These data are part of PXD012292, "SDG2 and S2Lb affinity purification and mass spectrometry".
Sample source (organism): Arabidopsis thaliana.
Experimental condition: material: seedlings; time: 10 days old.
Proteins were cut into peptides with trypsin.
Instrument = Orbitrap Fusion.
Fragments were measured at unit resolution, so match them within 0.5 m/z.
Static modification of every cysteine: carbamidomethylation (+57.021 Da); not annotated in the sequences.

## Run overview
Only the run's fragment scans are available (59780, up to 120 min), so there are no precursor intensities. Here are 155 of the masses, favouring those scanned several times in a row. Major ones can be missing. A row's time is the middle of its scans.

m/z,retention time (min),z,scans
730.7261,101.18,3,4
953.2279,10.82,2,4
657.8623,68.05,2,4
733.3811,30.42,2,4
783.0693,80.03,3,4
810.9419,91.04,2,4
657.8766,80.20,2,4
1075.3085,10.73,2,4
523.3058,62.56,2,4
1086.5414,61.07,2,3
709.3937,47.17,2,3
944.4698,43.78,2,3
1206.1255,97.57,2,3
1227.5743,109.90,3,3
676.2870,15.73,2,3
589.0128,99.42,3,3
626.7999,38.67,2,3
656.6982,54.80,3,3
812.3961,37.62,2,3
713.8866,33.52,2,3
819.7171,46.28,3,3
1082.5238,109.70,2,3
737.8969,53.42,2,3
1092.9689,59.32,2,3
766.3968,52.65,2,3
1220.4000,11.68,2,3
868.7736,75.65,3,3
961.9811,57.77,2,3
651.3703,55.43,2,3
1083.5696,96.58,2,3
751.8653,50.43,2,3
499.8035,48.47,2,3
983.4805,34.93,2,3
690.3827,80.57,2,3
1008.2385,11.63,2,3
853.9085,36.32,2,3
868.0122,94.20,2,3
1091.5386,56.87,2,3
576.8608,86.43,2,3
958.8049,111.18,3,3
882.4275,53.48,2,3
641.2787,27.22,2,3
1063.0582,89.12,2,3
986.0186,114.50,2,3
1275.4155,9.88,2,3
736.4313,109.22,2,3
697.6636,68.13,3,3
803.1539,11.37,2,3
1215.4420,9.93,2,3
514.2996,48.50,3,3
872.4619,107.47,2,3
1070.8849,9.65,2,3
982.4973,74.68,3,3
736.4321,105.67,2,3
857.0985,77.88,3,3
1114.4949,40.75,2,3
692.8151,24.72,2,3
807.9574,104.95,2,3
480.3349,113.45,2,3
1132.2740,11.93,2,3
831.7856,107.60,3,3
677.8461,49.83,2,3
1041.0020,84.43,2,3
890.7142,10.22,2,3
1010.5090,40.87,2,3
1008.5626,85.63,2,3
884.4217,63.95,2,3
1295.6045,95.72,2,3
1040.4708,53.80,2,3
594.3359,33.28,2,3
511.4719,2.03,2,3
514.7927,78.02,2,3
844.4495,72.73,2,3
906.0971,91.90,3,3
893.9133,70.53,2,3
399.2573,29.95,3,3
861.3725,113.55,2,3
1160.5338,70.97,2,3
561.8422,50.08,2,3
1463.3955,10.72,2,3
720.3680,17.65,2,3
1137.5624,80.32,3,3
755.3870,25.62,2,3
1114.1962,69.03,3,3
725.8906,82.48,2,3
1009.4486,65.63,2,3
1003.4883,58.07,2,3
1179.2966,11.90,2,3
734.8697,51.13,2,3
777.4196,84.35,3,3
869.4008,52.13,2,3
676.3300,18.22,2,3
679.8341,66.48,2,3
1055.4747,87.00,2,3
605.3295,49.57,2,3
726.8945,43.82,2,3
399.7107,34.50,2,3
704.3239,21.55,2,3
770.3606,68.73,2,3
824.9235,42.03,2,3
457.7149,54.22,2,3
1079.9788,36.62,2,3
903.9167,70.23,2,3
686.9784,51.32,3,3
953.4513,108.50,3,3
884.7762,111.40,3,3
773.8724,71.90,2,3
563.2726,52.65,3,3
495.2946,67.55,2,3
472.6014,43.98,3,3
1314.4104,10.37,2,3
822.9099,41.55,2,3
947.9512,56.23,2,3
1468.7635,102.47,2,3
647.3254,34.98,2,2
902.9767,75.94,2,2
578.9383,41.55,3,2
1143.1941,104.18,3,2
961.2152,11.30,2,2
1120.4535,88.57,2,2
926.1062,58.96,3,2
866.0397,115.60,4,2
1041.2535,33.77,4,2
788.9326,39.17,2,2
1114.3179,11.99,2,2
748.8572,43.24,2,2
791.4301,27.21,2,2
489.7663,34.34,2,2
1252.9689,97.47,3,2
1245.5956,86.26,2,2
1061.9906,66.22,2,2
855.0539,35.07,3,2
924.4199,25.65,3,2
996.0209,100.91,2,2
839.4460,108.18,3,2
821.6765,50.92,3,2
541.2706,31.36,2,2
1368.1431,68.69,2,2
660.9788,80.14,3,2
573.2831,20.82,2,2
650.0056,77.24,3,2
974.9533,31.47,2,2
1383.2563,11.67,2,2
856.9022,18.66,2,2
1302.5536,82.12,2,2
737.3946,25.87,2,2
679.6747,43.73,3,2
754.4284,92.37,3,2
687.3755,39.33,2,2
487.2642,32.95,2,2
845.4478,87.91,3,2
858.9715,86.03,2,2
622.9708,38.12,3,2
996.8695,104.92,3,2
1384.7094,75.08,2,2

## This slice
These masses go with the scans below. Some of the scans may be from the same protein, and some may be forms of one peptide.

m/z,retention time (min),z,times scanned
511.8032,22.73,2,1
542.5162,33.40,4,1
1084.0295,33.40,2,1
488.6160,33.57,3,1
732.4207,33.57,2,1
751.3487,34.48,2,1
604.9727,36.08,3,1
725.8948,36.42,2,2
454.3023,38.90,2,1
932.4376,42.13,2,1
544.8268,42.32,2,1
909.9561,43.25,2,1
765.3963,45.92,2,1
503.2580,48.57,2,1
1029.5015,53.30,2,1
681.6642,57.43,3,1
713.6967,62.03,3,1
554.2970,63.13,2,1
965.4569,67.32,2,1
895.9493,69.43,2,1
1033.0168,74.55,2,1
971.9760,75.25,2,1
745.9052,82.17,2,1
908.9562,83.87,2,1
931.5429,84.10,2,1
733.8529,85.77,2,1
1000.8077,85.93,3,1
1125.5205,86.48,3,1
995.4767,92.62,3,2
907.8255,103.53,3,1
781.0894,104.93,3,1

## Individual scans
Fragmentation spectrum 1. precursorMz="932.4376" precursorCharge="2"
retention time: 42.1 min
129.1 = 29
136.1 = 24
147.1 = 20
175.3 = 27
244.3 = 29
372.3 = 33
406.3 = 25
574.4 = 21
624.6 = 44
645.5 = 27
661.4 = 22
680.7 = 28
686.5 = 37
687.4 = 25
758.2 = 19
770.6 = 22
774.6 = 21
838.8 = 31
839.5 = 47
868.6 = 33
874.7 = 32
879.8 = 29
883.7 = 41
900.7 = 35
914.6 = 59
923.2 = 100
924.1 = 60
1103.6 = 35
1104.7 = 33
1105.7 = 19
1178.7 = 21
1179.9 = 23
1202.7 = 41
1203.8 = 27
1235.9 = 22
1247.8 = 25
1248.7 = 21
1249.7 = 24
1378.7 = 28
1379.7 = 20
Suggested sequence: N[+0.9840]KEIEACDEAICAAIR, 0.35; alternatively NKEIEACDEAICAAIR via the M+1 peak, 0.10; alternatively QDEMLREMEEREIR, 0.10; alternatively another sequence or form, 0.45
From: SWI/SNF complex component SNF12 homolog (At5g14170, Q9FMT4), if the peptide is right
Fragment annotation for the first candidate:
- 923.2: precursor-H2O²⁺
- 686.5: b6
- 244.3: b2
- 1378.7: y12
- 175.3: y1
- 1249.7: y11
- 774.6: y7
- 1178.7: y10
- 1379.7: y12 isotope

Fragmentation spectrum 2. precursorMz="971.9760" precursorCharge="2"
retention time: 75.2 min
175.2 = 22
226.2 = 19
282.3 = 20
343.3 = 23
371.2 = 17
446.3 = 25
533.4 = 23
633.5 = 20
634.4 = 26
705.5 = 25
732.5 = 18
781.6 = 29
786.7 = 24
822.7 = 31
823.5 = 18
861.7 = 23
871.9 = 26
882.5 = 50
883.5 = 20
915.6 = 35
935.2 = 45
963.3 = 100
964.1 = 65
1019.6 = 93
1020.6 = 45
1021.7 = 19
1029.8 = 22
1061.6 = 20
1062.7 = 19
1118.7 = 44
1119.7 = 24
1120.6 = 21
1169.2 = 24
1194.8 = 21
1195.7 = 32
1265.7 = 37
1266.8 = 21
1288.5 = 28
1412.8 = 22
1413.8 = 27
Suggested sequence: ISVACFFVHTFTSPSSR, 0.99
From: Probable 2-oxoacid dependent dioxygenase (GSL-OH, Q9SKK4)
Fragment annotation:
- 963.3: precursor-H2O²⁺
- 1019.6: y9
- 882.5: y8
- 1020.6: y9 isotope
- 1118.7: y10
- 1265.7: y11
- 915.6: y16²⁺
- 822.7: y14²⁺
- 781.6: y7
- 871.9: y15²⁺
- 634.4: y6
- 446.3: y4
- 1119.7: y10 isotope
- 533.4: y5
- 343.3: a4
- 175.2: y1
- 1412.8: y12
- 1266.8: y11 isotope
- 282.3: b3-H2O
- 883.5: y8 isotope
- 1061.6: b9
- 633.5: y11²⁺
- 371.2: b4

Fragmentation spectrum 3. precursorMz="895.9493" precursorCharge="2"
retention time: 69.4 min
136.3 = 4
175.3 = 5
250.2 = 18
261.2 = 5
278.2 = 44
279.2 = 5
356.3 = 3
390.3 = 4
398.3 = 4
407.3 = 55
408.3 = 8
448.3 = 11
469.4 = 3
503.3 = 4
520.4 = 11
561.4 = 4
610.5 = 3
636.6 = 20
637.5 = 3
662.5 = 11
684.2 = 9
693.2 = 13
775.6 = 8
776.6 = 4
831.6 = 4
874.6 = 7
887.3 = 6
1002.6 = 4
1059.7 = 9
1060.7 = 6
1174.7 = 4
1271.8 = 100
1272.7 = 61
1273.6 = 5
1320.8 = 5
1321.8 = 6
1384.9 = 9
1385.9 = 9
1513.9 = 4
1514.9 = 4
Suggested sequence: NYELPDGQVITIGSER, 0.99
From: Actin-1 (ACT1, P0CJ46)
Fragment annotation:
- 1271.8: y12
- 1272.7: y12 isotope
- 407.3: b3
- 278.2: b2
- 636.6: y12²⁺
- 250.2: a2
- 693.2: y13²⁺
- 520.4: b4
- 662.5: y6
- 448.3: y4
- 1384.9: y13
- 1059.7: y10
- 1385.9: y13 isotope
- 684.2: y13-H2O²⁺
- 775.6: y7
- 408.3: b3 isotope
- 874.6: y8
- 1060.7: y10 isotope
- 887.3: precursor-H2O²⁺
- 175.3: y1
- 261.2: b2-NH3
- 776.6: y7 isotope
- 1514.9: y14 isotope
- 390.3: b3-NH3
- 1513.9: y14
- 503.3: b4-NH3
- 1174.7: y11
- 561.4: y5
- 1002.6: y9
- 136.3: imm Y

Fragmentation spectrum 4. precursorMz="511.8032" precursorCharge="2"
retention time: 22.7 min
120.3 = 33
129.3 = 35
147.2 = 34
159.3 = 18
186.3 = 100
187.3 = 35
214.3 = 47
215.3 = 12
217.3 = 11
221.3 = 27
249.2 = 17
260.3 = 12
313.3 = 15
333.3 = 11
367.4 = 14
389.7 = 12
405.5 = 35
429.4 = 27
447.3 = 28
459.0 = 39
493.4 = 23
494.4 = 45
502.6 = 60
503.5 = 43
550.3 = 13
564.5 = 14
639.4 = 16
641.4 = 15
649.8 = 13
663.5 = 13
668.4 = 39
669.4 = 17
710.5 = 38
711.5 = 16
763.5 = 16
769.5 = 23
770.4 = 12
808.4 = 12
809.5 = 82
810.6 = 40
Suggested sequence: NVVAHELIK, 0.99
From: Conserved oligomeric Golgi complex subunit 8 (COG8, Q84K25)
Fragment annotation:
- 186.3: a2
- 809.5: y7
- 214.3: b2
- 810.6: y7 isotope
- 710.5: y6
- 405.5: y7²⁺
- 129.3: y1-H2O
- 147.2: y1
- 711.5: y6 isotope
- 763.5: b7
- 639.4: y5
- 313.3: b3
- 367.4: b4-NH3
- 260.3: y2

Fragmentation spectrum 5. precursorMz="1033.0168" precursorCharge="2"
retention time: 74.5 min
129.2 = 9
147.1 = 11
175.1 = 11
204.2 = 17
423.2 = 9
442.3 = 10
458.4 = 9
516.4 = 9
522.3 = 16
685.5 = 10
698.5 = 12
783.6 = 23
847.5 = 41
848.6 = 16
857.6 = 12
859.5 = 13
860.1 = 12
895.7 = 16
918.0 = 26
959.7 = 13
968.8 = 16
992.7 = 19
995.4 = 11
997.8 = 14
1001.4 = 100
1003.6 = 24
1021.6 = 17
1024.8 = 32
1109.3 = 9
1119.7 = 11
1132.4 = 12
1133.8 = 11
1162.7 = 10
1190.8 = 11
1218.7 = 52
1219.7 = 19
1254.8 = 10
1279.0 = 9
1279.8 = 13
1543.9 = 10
Suggested sequence: FGFFQAINHGVPLDVM[+15.9949]EK, 0.99
From: Probable 2-oxoacid dependent dioxygenase (GSL-OH, Q9SKK4)
Fragment annotation:
- 1218.7: b11
- 847.5: y7
- 1003.6: y9
- 783.6: a7
- 1219.7: b11 isotope
- 848.6: y7 isotope
- 895.7: b16²⁺
- 522.3: y4
- 959.7: y17²⁺
- 857.6: y15²⁺
- 698.5: b6
- 1119.7: b10
- 147.1: y1
- 1543.9: b14
- 1254.8: y11
- 129.2: y1-H2O
- 423.2: y3

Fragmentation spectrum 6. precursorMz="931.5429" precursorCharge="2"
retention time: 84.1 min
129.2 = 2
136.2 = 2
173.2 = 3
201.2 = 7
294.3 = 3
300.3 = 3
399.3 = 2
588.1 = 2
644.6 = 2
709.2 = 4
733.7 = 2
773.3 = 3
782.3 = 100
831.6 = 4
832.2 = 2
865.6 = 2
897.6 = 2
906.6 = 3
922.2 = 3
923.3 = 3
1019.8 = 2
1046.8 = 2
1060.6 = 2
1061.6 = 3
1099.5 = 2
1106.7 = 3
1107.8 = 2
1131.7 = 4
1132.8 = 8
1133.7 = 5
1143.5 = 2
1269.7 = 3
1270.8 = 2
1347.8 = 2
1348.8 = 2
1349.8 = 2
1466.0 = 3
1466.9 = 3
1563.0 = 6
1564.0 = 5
Suggested sequence: SIVPPVYSIGPLHLLEK, 0.90
From: UDP-glycosyltransferase 85A2 (UGT85A2, Q9ZWJ3)
Fragment annotation:
- 782.3: y14²⁺
- 201.2: b2
- 1563.0: y14
- 1564.0: y14 isotope
- 1269.7: y11
- 906.6: y8
- 1466.0: y13
- 1106.7: y10
- 173.2: a2
- 300.3: b3
- 1466.9: y13 isotope
- 733.7: y13²⁺
- 1270.8: y11 isotope
- 136.2: imm Y
- 1107.8: y10 isotope
- 1019.8: y9
- 129.2: y1-H2O

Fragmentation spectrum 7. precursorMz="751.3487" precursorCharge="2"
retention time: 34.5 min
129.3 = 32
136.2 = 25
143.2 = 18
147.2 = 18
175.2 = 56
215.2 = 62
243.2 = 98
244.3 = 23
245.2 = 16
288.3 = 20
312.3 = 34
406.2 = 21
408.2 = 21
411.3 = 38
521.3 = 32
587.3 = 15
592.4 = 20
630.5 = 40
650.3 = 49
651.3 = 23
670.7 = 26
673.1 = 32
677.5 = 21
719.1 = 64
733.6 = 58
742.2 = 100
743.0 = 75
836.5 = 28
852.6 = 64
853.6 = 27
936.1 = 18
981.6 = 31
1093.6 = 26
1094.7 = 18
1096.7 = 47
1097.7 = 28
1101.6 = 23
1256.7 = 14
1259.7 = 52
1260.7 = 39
Suggested sequence: [+42.0106]-AEYDESGPSIVHR, 0.85; alternatively another sequence or form, 0.15
From: Actin-1 (ACT1, P0CJ46) (or a close relative)
Fragment annotation:
- 742.2: precursor-H2O²⁺
- 243.2: b2
- 852.6: y8
- 215.2: a2
- 175.2: y1
- 1259.7: y11
- 650.3: b5
- 1096.7: y10
- 630.5: y11²⁺
- 1260.7: y11 isotope
- 411.3: y3
- 312.3: y2
- 521.3: b4
- 981.6: y9
- 1097.7: y10 isotope
- 853.6: y8 isotope
- 136.2: imm Y
- 651.3: b5 isotope
- 406.2: b3

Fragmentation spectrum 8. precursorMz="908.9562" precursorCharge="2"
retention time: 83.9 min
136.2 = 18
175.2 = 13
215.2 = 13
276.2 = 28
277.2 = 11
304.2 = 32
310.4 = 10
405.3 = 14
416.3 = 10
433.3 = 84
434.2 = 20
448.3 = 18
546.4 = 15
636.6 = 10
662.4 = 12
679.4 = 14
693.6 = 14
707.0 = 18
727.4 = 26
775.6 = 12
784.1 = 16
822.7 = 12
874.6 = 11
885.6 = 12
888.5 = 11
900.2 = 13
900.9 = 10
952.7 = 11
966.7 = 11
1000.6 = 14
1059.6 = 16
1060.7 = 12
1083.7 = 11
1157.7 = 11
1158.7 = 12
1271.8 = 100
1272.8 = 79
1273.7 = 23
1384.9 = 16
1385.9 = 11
Against scan 3, this peptide measures about 26.01 Da heavier. The peaks in common include scan 3's y4, y6, y7, y8, y10, y12, y12²⁺ and y13. Shifted by that mass: scan 3's b3 to 433.3, b4 to 546.4.
Suggested sequence: [+26.0157]-NYELPDGQVITIGSER, 0.85; alternatively another sequence or form, 0.15
From: Actin-1 (ACT1, P0CJ46)
Fragment annotation:
- 1271.8: y12
- 433.3: b3
- 1272.8: y12 isotope
- 304.2: b2 or y2
- 276.2: a2
- 434.2: b3 isotope
- 136.2: imm Y
- 448.3: y4
- 1384.9: y13
- 1059.6: y10
- 546.4: b4
- 405.3: a3
- 175.2: y1
- 900.2: precursor-H2O²⁺
- 1060.7: y10 isotope
- 775.6: y7
- 662.4: y6
- 874.6: y8
- 1157.7: y11-NH3
- 1385.9: y13 isotope
- 636.6: y12²⁺
- 416.3: b3-NH3

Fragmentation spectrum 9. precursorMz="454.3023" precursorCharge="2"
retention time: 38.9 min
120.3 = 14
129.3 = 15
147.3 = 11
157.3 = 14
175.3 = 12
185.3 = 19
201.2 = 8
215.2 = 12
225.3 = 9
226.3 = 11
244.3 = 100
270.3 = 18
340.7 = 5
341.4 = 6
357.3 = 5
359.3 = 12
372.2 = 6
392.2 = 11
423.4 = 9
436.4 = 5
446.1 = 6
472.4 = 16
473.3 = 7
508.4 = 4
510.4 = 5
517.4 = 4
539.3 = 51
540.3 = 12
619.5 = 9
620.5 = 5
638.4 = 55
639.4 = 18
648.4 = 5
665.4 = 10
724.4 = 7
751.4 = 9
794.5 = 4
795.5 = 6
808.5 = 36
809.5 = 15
Suggested sequence: RLRIPPR, 0.55; alternatively another sequence or form, 0.45
From: At2g15580 (At2g15580, Q9ZQF5), if the peptide is right
Fragment annotation:
- 638.4: y5
- 539.3: b4
- 639.4: y5 isotope
- 270.3: b2
- 129.3: a1
- 157.3: y1-H2O
- 540.3: b4 isotope
- 175.3: y1
- 751.4: y6
- 619.5: b5-NH3

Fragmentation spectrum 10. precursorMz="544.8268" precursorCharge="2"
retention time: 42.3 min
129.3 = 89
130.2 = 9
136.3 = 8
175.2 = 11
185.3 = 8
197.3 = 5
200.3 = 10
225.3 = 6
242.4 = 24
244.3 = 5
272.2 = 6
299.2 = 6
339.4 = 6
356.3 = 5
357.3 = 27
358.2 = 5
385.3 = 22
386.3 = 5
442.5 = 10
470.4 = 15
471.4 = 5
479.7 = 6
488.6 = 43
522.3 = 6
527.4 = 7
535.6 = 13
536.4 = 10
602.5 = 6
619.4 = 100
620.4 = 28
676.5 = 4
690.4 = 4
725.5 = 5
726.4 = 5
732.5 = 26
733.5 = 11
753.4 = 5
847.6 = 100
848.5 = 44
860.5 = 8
Suggested sequence: LKDIPSFIR, 0.99
From: UDP-glycosyltransferase 85A2 (UGT85A2, Q9ZWJ3) (or a close relative)
Fragment annotation:
- 847.6: y7
- 619.4: y5
- 848.5: y7 isotope
- 488.6: y8²⁺
- 620.4: y5 isotope
- 357.3: b3
- 732.5: y6
- 242.4: b2
- 470.4: b4
- 175.2: y1
- 733.5: y6 isotope
- 522.3: y4
- 225.3: b2-NH3
- 602.5: y5-NH3
- 339.4: b3-H2O
- 471.4: b4 isotope
- 358.2: b3 isotope

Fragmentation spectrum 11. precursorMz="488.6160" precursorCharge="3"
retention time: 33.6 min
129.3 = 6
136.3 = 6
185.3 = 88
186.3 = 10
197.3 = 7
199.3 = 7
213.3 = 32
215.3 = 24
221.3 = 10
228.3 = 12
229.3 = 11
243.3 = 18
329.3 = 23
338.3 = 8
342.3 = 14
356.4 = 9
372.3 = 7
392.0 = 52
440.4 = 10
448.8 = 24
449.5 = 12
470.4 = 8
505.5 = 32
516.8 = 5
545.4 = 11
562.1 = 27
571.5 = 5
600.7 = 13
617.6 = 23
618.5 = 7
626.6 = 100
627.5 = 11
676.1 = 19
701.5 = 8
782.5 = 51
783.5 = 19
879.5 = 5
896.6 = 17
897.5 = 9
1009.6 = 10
Suggested sequence: LVEILNPNNKPGR, 0.99
From: Phospho-2-dehydro-3-deoxyheptonate aldolase 1, chloroplastic (DHS1, P29976)
Fragment annotation:
- 626.6: y11²⁺
- 185.3: a2
- 392.0: y7²⁺
- 782.5: y7
- 213.3: b2
- 505.5: y9²⁺
- 562.1: y10²⁺
- 448.8: y8²⁺
- 215.3: y2-NH3
- 329.3: y3
- 676.1: y12²⁺
- 783.5: y7 isotope
- 896.6: y8
- 342.3: b3
- 440.4: y4-NH3 or y8-NH3²⁺
- 1009.6: y9
- 897.5: y8 isotope
- 571.5: y5
- 879.5: y8-NH3

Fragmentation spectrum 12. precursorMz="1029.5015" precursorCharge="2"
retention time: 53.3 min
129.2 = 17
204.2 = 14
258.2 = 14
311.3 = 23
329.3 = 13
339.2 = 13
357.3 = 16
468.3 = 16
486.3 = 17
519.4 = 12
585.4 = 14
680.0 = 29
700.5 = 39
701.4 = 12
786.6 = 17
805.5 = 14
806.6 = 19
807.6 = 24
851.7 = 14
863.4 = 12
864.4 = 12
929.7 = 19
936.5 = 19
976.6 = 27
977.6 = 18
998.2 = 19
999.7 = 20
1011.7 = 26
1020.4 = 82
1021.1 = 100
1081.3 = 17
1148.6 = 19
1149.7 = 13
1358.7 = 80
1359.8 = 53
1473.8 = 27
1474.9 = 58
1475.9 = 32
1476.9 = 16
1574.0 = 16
Suggested sequence: EAGVEVDPLGDLNTESERK, 0.99
From: Aspartate--tRNA ligase 2, cytoplasmic (IBI1, Q9M084)
Fragment annotation:
- 1020.4: precursor-H2O²⁺
- 1358.7: y12
- 1359.8: y12 isotope
- 700.5: b7
- 680.0: y12²⁺
- 976.6: y8
- 1473.8: y13
- 929.7: y17²⁺
- 1148.6: y10
- 977.6: y8 isotope
- 129.2: y1-H2O
- 486.3: b5
- 357.3: b4
- 468.3: b5-H2O
- 585.4: b6
- 258.2: b3
- 851.7: y15²⁺
- 1149.7: y10 isotope
- 329.3: a4
- 339.2: b4-H2O
- 701.4: b7 isotope
- 863.4: y7
- 519.4: y4

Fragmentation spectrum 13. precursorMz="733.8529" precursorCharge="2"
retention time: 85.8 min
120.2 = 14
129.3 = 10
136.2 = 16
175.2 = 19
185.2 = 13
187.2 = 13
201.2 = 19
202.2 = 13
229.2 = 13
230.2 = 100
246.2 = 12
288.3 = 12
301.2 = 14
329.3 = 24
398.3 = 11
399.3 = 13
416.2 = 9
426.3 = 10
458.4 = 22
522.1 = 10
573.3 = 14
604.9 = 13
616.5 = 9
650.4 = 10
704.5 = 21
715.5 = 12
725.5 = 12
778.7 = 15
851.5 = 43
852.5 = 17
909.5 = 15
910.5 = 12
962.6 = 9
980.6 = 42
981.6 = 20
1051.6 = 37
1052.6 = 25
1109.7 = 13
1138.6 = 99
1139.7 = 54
Suggested sequence: DNVSAEFMDGILR, 0.99
From: 26-kD peroxisomal membrane protein (A7VJH1)
Fragment annotation:
- 230.2: b2
- 1138.6: y10
- 1139.7: y10 isotope
- 851.5: y7
- 980.6: y8
- 1051.6: y9
- 1052.6: y9 isotope
- 329.3: b3
- 458.4: y4
- 704.5: y6
- 981.6: y8 isotope
- 175.2: y1
- 852.5: y7 isotope
- 120.2: imm F
- 301.2: a3
- 573.3: y5
- 399.3: b4-NH3
- 288.3: y2
- 398.3: b4-H2O
- 426.3: y7²⁺
- 962.6: y8-H2O
- 416.2: b4

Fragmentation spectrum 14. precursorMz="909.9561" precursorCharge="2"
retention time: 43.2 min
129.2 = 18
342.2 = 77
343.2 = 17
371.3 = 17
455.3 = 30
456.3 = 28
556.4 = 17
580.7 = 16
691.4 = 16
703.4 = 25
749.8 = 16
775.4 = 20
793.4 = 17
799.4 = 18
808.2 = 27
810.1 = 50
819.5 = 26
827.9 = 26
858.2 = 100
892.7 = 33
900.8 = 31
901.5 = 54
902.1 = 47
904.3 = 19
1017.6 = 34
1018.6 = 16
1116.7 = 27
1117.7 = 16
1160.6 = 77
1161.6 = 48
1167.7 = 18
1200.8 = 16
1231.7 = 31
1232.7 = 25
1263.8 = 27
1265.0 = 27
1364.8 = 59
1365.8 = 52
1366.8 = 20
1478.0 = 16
Suggested sequence: GFHITFVNTVYNHNR, 0.99
From: UDP-glycosyltransferase 85A2 (UGT85A2, Q9ZWJ3)
Fragment annotation:
- 342.2: b3
- 1364.8: y11
- 1365.8: y11 isotope
- 1017.6: y8
- 900.8: precursor-H2O²⁺
- 455.3: b4
- 1116.7: y9 or b10
- 1263.8: y10
- 808.2: y13²⁺
- 703.4: y5 or b6
- 556.4: b5
- 1018.6: y8 isotope
- 1478.0: y12

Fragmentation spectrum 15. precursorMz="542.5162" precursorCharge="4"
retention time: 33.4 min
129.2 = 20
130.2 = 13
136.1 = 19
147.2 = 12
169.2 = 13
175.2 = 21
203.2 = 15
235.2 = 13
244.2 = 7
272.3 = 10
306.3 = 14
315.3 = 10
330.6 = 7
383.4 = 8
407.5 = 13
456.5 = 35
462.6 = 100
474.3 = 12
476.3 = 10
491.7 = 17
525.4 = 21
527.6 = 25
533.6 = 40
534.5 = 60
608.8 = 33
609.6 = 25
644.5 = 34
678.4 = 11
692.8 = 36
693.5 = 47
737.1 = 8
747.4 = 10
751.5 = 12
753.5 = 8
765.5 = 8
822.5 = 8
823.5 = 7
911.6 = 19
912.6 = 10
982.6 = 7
Suggested sequence: TTGFDSSSPAYAAPHFSKPAK, 0.99
From: 26-kD peroxisomal membrane protein (A7VJH1)
Fragment annotation:
- 462.6: y13³⁺
- 692.8: y13²⁺
- 456.5: y8²⁺ or y13-H2O³⁺
- 644.5: y12²⁺
- 608.8: y11²⁺
- 527.6: y10²⁺
- 175.2: a2
- 129.2: y1-H2O
- 911.6: y8
- 136.1: imm Y
- 491.7: y14³⁺ or y9²⁺
- 203.2: b2
- 147.2: y1
- 678.4: b7-H2O
- 476.3: b10²⁺
- 315.3: y3
- 912.6: y8 isotope
- 765.5: b8-H2O
- 982.6: y9

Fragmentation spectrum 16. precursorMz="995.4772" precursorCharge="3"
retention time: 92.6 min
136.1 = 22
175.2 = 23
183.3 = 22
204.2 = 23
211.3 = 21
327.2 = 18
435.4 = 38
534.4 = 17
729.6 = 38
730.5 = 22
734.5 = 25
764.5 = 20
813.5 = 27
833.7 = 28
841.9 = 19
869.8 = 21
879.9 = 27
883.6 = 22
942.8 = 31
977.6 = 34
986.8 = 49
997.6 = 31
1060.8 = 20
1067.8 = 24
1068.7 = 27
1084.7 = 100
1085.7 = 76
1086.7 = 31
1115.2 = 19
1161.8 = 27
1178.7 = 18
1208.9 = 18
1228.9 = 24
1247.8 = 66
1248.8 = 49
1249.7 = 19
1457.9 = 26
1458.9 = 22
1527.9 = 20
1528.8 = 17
Suggested sequence: AVRPFYTMTCADNPLYSNSFDVFIR, 0.90
From: Aspartate--tRNA ligase 2, cytoplasmic (IBI1, Q9M084)
Fragment annotation:
- 1084.7: y9
- 1085.7: y9 isotope
- 1247.8: y10
- 1248.8: y10 isotope
- 729.6: y12²⁺
- 435.4: y3
- 997.6: y8
- 1457.9: y12
- 734.5: b6
- 175.2: y1
- 136.1: imm Y
- 1458.9: y12 isotope
- 883.6: y7
- 869.8: b15²⁺
- 1527.9: b13
- 764.5: b13²⁺
- 327.2: b3
- 1528.8: b13 isotope
- 534.4: y4 or b9²⁺

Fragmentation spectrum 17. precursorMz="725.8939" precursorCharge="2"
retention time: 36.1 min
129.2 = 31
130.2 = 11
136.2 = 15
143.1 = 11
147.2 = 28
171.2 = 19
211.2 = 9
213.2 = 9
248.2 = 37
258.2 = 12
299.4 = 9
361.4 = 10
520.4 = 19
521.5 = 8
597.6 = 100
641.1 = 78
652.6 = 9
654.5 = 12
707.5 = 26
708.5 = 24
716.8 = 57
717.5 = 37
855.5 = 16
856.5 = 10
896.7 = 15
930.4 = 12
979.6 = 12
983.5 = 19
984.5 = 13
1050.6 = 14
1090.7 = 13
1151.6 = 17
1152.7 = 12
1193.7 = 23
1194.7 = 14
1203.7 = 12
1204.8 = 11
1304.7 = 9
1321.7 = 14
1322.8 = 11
Suggested sequence: GLSPIKDESYLTK, 0.99
From: UDP-glycosyltransferase 85A2 (UGT85A2, Q9ZWJ3)
Fragment annotation:
- 597.6: y10²⁺
- 641.1: y11²⁺
- 716.8: precursor-H2O²⁺
- 248.2: y2
- 129.2: y1-H2O
- 147.2: y1
- 1193.7: y10
- 171.2: b2
- 983.5: y8
- 855.5: y7
- 136.2: imm Y
- 1194.7: y10 isotope
- 1090.7: b10
- 984.5: y8 isotope
- 258.2: b3
- 1203.7: b11
- 143.1: a2
- 1204.8: b11 isotope
- 856.5: y7 isotope
- 361.4: y3
- 1304.7: b12

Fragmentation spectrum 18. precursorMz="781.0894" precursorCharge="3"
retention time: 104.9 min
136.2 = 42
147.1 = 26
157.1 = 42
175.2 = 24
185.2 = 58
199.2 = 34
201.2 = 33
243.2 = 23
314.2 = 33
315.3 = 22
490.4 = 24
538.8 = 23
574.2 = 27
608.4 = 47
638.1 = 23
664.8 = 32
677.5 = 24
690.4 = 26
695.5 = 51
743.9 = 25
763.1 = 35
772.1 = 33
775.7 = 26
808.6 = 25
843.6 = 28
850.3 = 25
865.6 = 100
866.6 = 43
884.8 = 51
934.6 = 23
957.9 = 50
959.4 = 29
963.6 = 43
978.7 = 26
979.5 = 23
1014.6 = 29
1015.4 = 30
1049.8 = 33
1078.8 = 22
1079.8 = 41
Suggested sequence: LAELM[+15.9949]FEILSEALGLSPNHLK, 0.99
From: Probable 2-oxoacid dependent dioxygenase (GSL-OH, Q9SKK4)
Fragment annotation:
- 865.6: y8
- 185.2: b2
- 884.8: y16²⁺
- 695.5: y6
- 957.9: y17²⁺
- 608.4: y5
- 963.6: b8
- 866.6: y8 isotope
- 157.1: a2
- 199.2: y3²⁺
- 1049.8: y10
- 314.2: b3
- 1014.6: y18²⁺
- 574.2: b5
- 690.4: y13²⁺
- 978.7: y9
- 147.1: y1
- 743.9: y20³⁺
- 808.6: y7
- 638.1: b11-H2O²⁺
- 243.2: y2-NH3

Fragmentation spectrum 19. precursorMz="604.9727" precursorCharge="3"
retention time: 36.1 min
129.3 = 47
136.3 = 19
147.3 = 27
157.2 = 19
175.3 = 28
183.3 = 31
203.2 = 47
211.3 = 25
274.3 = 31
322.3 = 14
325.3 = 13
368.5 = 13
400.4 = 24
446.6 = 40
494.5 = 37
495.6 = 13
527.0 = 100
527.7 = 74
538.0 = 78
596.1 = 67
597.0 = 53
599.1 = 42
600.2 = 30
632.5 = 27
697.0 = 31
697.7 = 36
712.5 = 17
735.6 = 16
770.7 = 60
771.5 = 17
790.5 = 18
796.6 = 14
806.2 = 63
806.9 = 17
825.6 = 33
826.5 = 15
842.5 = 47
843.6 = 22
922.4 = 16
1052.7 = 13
Suggested sequence: SDAFEEKDGVKLPSYK, 0.99
From: Phospho-2-dehydro-3-deoxyheptonate aldolase 1, chloroplastic (DHS1, P29976)
Fragment annotation:
- 538.0: y14³⁺
- 806.2: y14²⁺
- 770.7: y13²⁺
- 203.2: b2
- 129.3: y1-H2O
- 599.1: precursor-H2O³⁺
- 446.6: y8²⁺
- 494.5: y4
- 697.0: y12²⁺
- 274.3: b3
- 175.3: a2
- 147.3: y1
- 632.5: y11²⁺
- 211.3: b4²⁺
- 136.3: imm Y
- 790.5: b7-NH3
- 735.6: y6
- 922.4: b8
- 495.6: y4 isotope
- 368.5: y6²⁺

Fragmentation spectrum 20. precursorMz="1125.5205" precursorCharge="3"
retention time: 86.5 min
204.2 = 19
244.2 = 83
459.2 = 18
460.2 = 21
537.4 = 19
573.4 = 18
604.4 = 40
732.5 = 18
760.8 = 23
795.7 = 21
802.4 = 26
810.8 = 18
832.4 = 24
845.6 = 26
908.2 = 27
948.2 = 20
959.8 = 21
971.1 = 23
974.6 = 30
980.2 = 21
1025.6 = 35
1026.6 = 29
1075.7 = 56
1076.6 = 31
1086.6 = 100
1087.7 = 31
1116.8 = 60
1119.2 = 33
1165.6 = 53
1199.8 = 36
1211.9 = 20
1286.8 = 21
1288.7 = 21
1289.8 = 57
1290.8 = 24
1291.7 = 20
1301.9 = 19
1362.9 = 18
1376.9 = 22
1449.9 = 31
Suggested sequence: TASISLEENDEFSNNYGDVTLTELQSSADPK, 0.90
From: Aspartate--tRNA ligase 2, cytoplasmic (IBI1, Q9M084)
Fragment annotation:
- 244.2: y2
- 1289.8: y12
- 1075.7: y10
- 604.4: y6
- 1076.6: y10 isotope
- 974.6: y9
- 908.2: b16²⁺
- 845.6: y8
- 1290.8: y12 isotope
- 460.2: b5
- 573.4: b6
- 732.5: y7

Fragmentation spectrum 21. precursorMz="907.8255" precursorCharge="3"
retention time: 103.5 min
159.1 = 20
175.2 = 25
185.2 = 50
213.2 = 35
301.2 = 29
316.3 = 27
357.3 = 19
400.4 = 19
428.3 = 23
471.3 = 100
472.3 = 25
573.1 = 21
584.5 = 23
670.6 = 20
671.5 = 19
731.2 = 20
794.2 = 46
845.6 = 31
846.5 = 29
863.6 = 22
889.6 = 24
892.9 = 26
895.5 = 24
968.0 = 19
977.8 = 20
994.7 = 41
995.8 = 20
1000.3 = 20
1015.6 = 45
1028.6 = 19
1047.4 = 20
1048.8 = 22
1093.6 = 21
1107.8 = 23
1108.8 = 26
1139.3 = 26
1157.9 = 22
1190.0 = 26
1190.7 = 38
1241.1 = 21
Suggested sequence: IVSGAPNEILLVLDGNTGLNM[+15.9949]LPQAR, 0.90
From: Cell division protein FtsY homolog, chloroplastic (CPFTSY, O80842)
Fragment annotation:
- 471.3: y4
- 185.2: a2
- 1015.6: y9
- 994.7: b10
- 213.2: b2
- 845.6: y7
- 175.2: y1
- 472.3: y4 isotope
- 584.5: y5
- 428.3: b5
- 1107.8: b11
- 863.6: b9-H2O
- 995.8: b10 isotope
- 977.8: y18²⁺
- 357.3: b4 or y3-NH3
- 400.4: a5

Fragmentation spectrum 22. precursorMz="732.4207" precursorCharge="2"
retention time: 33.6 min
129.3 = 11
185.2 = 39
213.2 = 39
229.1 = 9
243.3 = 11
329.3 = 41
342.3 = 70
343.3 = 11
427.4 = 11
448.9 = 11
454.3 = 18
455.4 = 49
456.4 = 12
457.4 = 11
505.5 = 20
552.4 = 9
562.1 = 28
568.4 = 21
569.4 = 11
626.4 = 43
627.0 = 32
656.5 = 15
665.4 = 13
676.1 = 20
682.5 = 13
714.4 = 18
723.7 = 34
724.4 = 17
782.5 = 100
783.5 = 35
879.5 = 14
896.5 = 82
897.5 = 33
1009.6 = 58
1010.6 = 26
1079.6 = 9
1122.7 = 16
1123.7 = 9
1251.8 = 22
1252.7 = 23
The same neutral mass as scan 11, at another charge and at about the same time. Shared peaks include that scan's y7, y8, y8²⁺, y9, y9²⁺, y10²⁺, y11²⁺ and y12²⁺.
Suggested sequence: LVEILNPNNKPGR, 0.99
From: Phospho-2-dehydro-3-deoxyheptonate aldolase 1, chloroplastic (DHS1, P29976)
Fragment annotation:
- 782.5: y7
- 896.5: y8
- 342.3: b3
- 1009.6: y9
- 455.4: b4
- 626.4: y11²⁺
- 329.3: y3
- 185.2: a2
- 213.2: b2
- 783.5: y7 isotope
- 723.7: precursor-H2O²⁺
- 897.5: y8 isotope
- 562.1: y10²⁺
- 1010.6: y9 isotope
- 1251.8: y11
- 568.4: b5
- 505.5: y9²⁺
- 676.1: y12²⁺
- 1122.7: y10
- 879.5: y8-NH3
- 665.4: b6-NH3
- 682.5: b6
- 456.4: b4 isotope
- 427.4: a4
- 448.9: y8²⁺
- 457.4: y4
- 1123.7: y10 isotope

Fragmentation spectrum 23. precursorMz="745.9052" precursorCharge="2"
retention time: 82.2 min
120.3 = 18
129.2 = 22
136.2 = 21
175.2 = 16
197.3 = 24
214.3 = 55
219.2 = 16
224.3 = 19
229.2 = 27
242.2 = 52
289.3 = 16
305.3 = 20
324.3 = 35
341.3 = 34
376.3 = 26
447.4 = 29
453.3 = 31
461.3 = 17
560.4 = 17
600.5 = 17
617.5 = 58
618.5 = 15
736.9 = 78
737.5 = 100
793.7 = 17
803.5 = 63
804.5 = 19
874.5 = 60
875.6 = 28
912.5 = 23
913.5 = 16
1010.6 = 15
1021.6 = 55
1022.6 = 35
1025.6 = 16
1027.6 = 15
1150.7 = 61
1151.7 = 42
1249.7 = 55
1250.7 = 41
Suggested sequence: QLVEFAWGLAATGK, 0.99
From: UDP-glycosyltransferase 85A2 (UGT85A2, Q9ZWJ3)
Fragment annotation:
- 736.9: precursor-H2O²⁺
- 803.5: y8
- 1150.7: y11
- 874.5: y9
- 617.5: y7 or b5
- 214.3: a2
- 1249.7: y12
- 1021.6: y10
- 242.2: b2
- 1151.7: y11 isotope
- 1250.7: y12 isotope
- 324.3: b3-NH3
- 1022.6: y10 isotope
- 341.3: b3
- 453.3: b4-NH3
- 447.4: y5
- 875.6: y9 isotope
- 376.3: y4
- 129.2: y1-H2O
- 305.3: y3
- 224.3: b2-H2O
- 804.5: y8 isotope
- 120.3: imm F
- 600.5: b5-NH3 or y7-NH3
- 560.4: y6
- 1027.6: b9-NH3

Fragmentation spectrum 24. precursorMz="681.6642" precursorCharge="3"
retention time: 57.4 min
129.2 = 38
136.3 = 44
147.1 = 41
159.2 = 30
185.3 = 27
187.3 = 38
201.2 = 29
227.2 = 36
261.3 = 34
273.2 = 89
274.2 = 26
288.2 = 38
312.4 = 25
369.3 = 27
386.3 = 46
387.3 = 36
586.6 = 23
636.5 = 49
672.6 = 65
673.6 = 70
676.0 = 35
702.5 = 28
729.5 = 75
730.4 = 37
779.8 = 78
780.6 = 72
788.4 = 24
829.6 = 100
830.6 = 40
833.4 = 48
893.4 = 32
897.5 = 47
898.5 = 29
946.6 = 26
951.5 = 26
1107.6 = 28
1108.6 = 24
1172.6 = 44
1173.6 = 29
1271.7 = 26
Suggested sequence: SGQIVTWVCDPMHGNTIK, 0.90
From: Phospho-2-dehydro-3-deoxyheptonate aldolase 1, chloroplastic (DHS1, P29976)
Fragment annotation:
- 829.6: y14²⁺
- 273.2: b3
- 779.8: y13²⁺
- 729.5: y12²⁺
- 636.5: y11²⁺
- 897.5: y8
- 386.3: b4
- 1172.6: y10
- 147.1: y1
- 129.2: y1-H2O
- 676.0: precursor-H2O³⁺
- 159.2: imm W
- 898.5: y8 isotope
- 1173.6: y10 isotope
- 369.3: b4-NH3
- 1271.7: y11
- 586.6: y10²⁺

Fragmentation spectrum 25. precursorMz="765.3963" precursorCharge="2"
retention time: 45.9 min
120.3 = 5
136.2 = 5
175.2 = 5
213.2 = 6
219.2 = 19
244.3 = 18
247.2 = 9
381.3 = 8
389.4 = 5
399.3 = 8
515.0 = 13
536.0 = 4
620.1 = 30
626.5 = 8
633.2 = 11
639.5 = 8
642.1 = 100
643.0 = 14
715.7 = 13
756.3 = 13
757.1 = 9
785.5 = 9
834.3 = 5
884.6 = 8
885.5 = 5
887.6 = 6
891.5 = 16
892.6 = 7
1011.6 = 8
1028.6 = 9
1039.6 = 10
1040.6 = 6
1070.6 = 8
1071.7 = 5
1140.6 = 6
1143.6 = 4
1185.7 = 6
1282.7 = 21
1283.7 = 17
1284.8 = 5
Suggested sequence: YGAPLHGGFGVGLER, 0.90
From: Aspartate--tRNA ligase 2, cytoplasmic (IBI1, Q9M084)
Fragment annotation:
- 620.1: y12²⁺
- 891.5: y9
- 515.0: y10²⁺
- 756.3: precursor-H2O²⁺
- 1028.6: y10
- 639.5: b6
- 1011.6: y10-NH3
- 399.3: y3-H2O
- 892.6: y9 isotope
- 120.3: imm F
- 175.2: y1
- 834.3: y8

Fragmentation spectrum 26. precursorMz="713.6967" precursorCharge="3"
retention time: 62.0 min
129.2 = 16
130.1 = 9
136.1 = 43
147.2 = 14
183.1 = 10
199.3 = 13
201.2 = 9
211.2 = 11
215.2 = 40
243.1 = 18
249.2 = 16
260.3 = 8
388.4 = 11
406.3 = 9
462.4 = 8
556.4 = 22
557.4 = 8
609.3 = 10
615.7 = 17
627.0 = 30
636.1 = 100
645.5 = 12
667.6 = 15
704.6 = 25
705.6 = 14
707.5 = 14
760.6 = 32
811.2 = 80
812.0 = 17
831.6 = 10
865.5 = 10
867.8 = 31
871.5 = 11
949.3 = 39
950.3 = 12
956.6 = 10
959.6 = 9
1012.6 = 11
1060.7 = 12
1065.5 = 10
Suggested sequence: EIYITGESYAGHYVPQLAK, 0.90
From: Serine carboxypeptidase-like 25 (SCPL25, Q8L9Y0)
Fragment annotation:
- 811.2: y15²⁺
- 136.1: imm Y
- 215.2: a2
- 949.3: y17²⁺
- 760.6: y14²⁺
- 867.8: y16²⁺
- 556.4: y5
- 243.1: b2
- 129.2: y1-H2O
- 667.6: y12²⁺
- 147.2: y1
- 388.4: b3-H2O
- 1012.6: y9
- 865.5: a8
- 201.2: y2-NH3
- 406.3: b3
- 557.4: y5 isotope
- 260.3: b4²⁺

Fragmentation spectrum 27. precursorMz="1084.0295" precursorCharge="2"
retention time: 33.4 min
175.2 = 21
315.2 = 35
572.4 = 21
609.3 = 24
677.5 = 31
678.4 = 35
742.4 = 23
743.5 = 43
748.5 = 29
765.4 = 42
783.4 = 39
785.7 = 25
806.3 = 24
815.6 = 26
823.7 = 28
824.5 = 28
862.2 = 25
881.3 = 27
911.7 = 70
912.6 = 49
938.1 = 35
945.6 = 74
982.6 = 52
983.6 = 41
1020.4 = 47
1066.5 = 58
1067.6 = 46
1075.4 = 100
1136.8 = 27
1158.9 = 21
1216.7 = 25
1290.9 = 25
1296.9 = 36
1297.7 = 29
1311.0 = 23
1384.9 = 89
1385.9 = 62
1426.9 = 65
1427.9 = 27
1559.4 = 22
The same neutral mass as scan 15, in a different charge state and at about the same time. Shared peaks include that scan's y3, y8 and y9.
Suggested sequence: TTGFDSSSPAYAAPHFSKPAK, 0.90
From: 26-kD peroxisomal membrane protein (A7VJH1)
Fragment annotation:
- 1075.4: precursor-H2O²⁺
- 1384.9: y13
- 911.7: y8
- 1385.9: y13 isotope
- 982.6: y9
- 912.6: y8 isotope
- 765.4: b8-H2O
- 983.6: y9 isotope
- 783.4: b8
- 315.2: y3
- 678.4: b7-H2O
- 677.5: y6
- 823.7: y16²⁺
- 881.3: y17²⁺
- 1216.7: y11
- 609.3: b6
- 175.2: a2

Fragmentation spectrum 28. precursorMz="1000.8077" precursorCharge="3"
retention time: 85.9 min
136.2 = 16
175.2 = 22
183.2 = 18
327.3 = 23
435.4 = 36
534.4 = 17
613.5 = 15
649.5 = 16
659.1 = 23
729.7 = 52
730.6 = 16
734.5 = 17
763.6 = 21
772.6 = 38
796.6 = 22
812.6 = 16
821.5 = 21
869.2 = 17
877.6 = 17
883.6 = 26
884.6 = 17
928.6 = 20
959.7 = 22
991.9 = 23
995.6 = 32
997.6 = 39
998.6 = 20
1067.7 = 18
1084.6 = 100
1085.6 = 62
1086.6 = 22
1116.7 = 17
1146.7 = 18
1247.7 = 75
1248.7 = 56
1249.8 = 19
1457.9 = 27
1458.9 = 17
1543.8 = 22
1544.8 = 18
Relative to scan 16, this peptide measures about 15.99 Da heavier. Shared peaks include that scan's y1, y3, y7, y8, y9, y10, y12 and y12²⁺. Shifted by that mass, divided by the ion's charge: that scan's b13 to 1543.8, b13²⁺ to 772.6, b15²⁺ to 877.6.
Suggested sequence: AVRPFYTM[+15.9949]TCADNPLYSNSFDVFIR, 0.99
From: Aspartate--tRNA ligase 2, cytoplasmic (IBI1, Q9M084)
Fragment annotation:
- 1084.6: y9
- 1247.7: y10
- 1085.6: y9 isotope
- 1248.7: y10 isotope
- 729.7: y12²⁺
- 997.6: y8
- 772.6: b13²⁺
- 435.4: y3
- 1457.9: y12
- 883.6: y7
- 327.3: b3
- 175.2: y1
- 1543.8: b13
- 959.7: y16²⁺
- 796.6: y6
- 763.6: b13-H2O²⁺
- 998.6: y8 isotope
- 1067.7: y9-NH3
- 1544.8: b13 isotope
- 1458.9: y12 isotope
- 884.6: y7 isotope
- 534.4: y4
- 734.5: b6
- 877.6: b15²⁺
- 649.5: y5
- 136.2: imm Y
- 613.5: b10-H2O²⁺

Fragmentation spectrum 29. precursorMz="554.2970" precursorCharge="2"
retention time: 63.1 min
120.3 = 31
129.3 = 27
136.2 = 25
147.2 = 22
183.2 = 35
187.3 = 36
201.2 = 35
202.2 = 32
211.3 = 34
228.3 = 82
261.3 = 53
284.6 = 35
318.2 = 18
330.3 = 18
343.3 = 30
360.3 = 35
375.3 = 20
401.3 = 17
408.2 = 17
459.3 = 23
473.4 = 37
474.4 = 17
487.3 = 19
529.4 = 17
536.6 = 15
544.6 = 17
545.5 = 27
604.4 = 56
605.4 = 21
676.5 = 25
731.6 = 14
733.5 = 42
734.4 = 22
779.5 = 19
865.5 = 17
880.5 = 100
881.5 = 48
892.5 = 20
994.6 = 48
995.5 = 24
Suggested sequence: LNFEMLVNK, 0.99
From: UDP-glycosyltransferase 85A2 (UGT85A2, Q9ZWJ3)
Fragment annotation:
- 880.5: y7
- 228.3: b2
- 604.4: y5
- 261.3: y2
- 994.6: y8
- 881.5: y7 isotope
- 733.5: y6
- 473.4: y4
- 360.3: y3
- 211.3: b2-NH3
- 120.3: imm F
- 343.3: y3-NH3
- 545.5: precursor-H2O²⁺
- 995.5: y8 isotope
- 734.4: y6 isotope
- 147.2: y1
- 605.4: y5 isotope
- 375.3: b3
- 487.3: b4-NH3

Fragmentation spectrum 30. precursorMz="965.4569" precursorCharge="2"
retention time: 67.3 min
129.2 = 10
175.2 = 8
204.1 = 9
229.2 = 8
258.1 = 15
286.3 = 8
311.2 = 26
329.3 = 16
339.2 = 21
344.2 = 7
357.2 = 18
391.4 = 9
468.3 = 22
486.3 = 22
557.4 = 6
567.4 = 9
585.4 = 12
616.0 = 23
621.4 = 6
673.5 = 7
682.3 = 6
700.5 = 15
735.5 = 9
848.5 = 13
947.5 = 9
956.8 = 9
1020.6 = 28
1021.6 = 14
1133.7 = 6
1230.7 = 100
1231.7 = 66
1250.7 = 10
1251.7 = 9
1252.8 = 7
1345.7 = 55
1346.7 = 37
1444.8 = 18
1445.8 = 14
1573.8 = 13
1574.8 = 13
Relative to scan 12, the neutral mass is about 128.09 Da lighter. Shared peaks include that scan's b3, b4, b5, b6 and b7. Moved by the same mass: scan 12's y4 to 391.4 (y3 here), y7 to 735.5 (y6 here), y8 to 848.5 (y7 here), y10 to 1020.6 (y9 here), y12 to 1230.7 (y11 here).
Suggested sequence: EAGVEVDPLGDLNTESER, 0.99
From: Aspartate--tRNA ligase 2, cytoplasmic (IBI1, Q9M084)
Fragment annotation:
- 1230.7: y11
- 1231.7: y11 isotope
- 1345.7: y12
- 1346.7: y12 isotope
- 1020.6: y9
- 616.0: y11²⁺
- 468.3: b5-H2O
- 486.3: b5
- 339.2: b4-H2O
- 1444.8: y13
- 357.2: b4
- 329.3: a4
- 700.5: b7
- 258.1: b3
- 1021.6: y9 isotope
- 1445.8: y13 isotope
- 1574.8: y14 isotope
- 1573.8: y14
- 848.5: y7
- 585.4: b6
- 956.8: precursor-H2O²⁺
- 735.5: y6
- 391.4: y3
- 567.4: b6-H2O
- 286.3: y2-H2O
- 175.2: y1
- 673.5: y12²⁺
- 1133.7: y10
- 621.4: y5
- 557.4: a6
- 682.3: b7-H2O

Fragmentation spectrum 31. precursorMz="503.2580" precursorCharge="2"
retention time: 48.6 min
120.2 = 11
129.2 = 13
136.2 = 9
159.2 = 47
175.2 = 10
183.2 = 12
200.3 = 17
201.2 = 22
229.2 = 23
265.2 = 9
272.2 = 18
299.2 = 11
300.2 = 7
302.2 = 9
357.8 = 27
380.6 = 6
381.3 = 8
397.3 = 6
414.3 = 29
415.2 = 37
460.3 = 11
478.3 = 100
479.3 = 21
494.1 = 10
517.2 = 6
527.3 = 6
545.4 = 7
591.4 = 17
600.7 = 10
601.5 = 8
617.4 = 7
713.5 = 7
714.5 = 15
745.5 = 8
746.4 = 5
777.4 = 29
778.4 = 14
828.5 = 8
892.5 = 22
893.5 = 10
Suggested sequence: IDWIPSM[+15.9949]K, 0.99
From: UDP-glycosyltransferase 85A2 (UGT85A2, Q9ZWJ3) (or a close relative)
Fragment annotation:
- 478.3: y4
- 159.2: imm W
- 415.2: b3
- 777.4: y6
- 229.2: b2
- 892.5: y7
- 201.2: a2
- 479.3: y4 isotope
- 591.4: y5
- 778.4: y6 isotope
- 129.2: y1-H2O
- 460.3: y4-H2O
- 893.5: y7 isotope
- 381.3: y3
- 397.3: b3-H2O

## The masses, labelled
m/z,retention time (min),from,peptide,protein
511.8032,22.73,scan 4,NVVAHELIK,COG8
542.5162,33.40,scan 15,TTGFDSSSPAYAAPHFSKPAK,26-kD peroxisomal membrane protein (A7VJH1)
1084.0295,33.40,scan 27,TTGFDSSSPAYAAPHFSKPAK,26-kD peroxisomal membrane protein (A7VJH1)
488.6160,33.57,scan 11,LVEILNPNNKPGR,DHS1
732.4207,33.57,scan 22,LVEILNPNNKPGR,DHS1
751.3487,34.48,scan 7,[+42.0106]-AEYDESGPSIVHR,ACT1 (or a close relative)
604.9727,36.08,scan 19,SDAFEEKDGVKLPSYK,DHS1
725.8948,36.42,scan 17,GLSPIKDESYLTK,UGT85A2
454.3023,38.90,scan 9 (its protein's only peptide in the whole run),RLRIPPR (uncertain),"At2g15580 (Q9ZQF5), if the peptide is right (rests on one peptide)"
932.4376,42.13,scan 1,N[+0.9840]KEIEACDEAICAAIR (only a guess),"At5g14170, if the peptide is right"
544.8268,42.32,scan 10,LKDIPSFIR,UGT85A2 (or a close relative)
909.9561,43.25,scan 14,GFHITFVNTVYNHNR,UGT85A2
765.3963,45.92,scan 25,YGAPLHGGFGVGLER,IBI1
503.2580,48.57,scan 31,IDWIPSM[+15.9949]K,UGT85A2 (or a close relative)
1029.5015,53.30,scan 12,EAGVEVDPLGDLNTESERK,IBI1
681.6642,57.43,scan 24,SGQIVTWVCDPMHGNTIK,DHS1
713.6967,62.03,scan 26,EIYITGESYAGHYVPQLAK,SCPL25
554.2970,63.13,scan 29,LNFEMLVNK,UGT85A2
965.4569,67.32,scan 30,EAGVEVDPLGDLNTESER,IBI1
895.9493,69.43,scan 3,NYELPDGQVITIGSER,ACT1
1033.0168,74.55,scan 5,FGFFQAINHGVPLDVM[+15.9949]EK,GSL-OH
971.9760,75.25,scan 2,ISVACFFVHTFTSPSSR,GSL-OH
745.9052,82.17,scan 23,QLVEFAWGLAATGK,UGT85A2
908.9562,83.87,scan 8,[+26.0157]-NYELPDGQVITIGSER,ACT1
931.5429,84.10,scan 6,SIVPPVYSIGPLHLLEK,UGT85A2
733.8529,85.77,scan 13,DNVSAEFMDGILR,26-kD peroxisomal membrane protein (A7VJH1)
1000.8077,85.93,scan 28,AVRPFYTM[+15.9949]TCADNPLYSNSFDVFIR,IBI1
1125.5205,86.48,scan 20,TASISLEENDEFSNNYGDVTLTELQSSADPK,IBI1
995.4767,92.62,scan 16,AVRPFYTMTCADNPLYSNSFDVFIR,IBI1
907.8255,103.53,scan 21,IVSGAPNEILLVLDGNTGLNM[+15.9949]LPQAR,CPFTSY
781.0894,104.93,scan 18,LAELM[+15.9949]FEILSEALGLSPNHLK,GSL-OH

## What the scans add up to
- Scans 2, 5 and 18: 3 peptides of Probable 2-oxoacid dependent dioxygenase (GSL-OH, Q9SKK4). These scans cover residues 84-101, 181-201 and 299-315 of its 359 residues.
- Scans 3, 7 and 8: 2 peptides of Actin-1 (ACT1, P0CJ46). These scans cover residues 241-256 and 362-374 of its 377 residues. 1 of the peptides could also come from a close relative.
- Scans 6, 10, 14, 17, 23, 29 and 31: 7 peptides of UDP-glycosyltransferase 85A2 (UGT85A2, Q9ZWJ3). These scans cover residues 36-50, 164-176, 183-190, 194-202, 245-261, 311-324 and 468-476 of its 481 residues. 2 of the peptides could also come from a close relative.
- Scans 11, 19, 22 and 24: 3 peptides of Phospho-2-dehydro-3-deoxyheptonate aldolase 1, chloroplastic (DHS1, P29976). These scans cover residues 188-203, 373-385 and 411-428 of its 525 residues.
- Scans 12, 16, 20, 25, 28 and 30: 5 peptides of Aspartate--tRNA ligase 2, cytoplasmic (IBI1, Q9M084). These scans cover residues 52-82, 414-432, 454-478 and 518-532 of its 558 residues.
- Scans 13, 15 and 27: 2 peptides of 26-kD peroxisomal membrane protein (A7VJH1). These scans cover residues 134-154 and 268-280 of its 286 residues.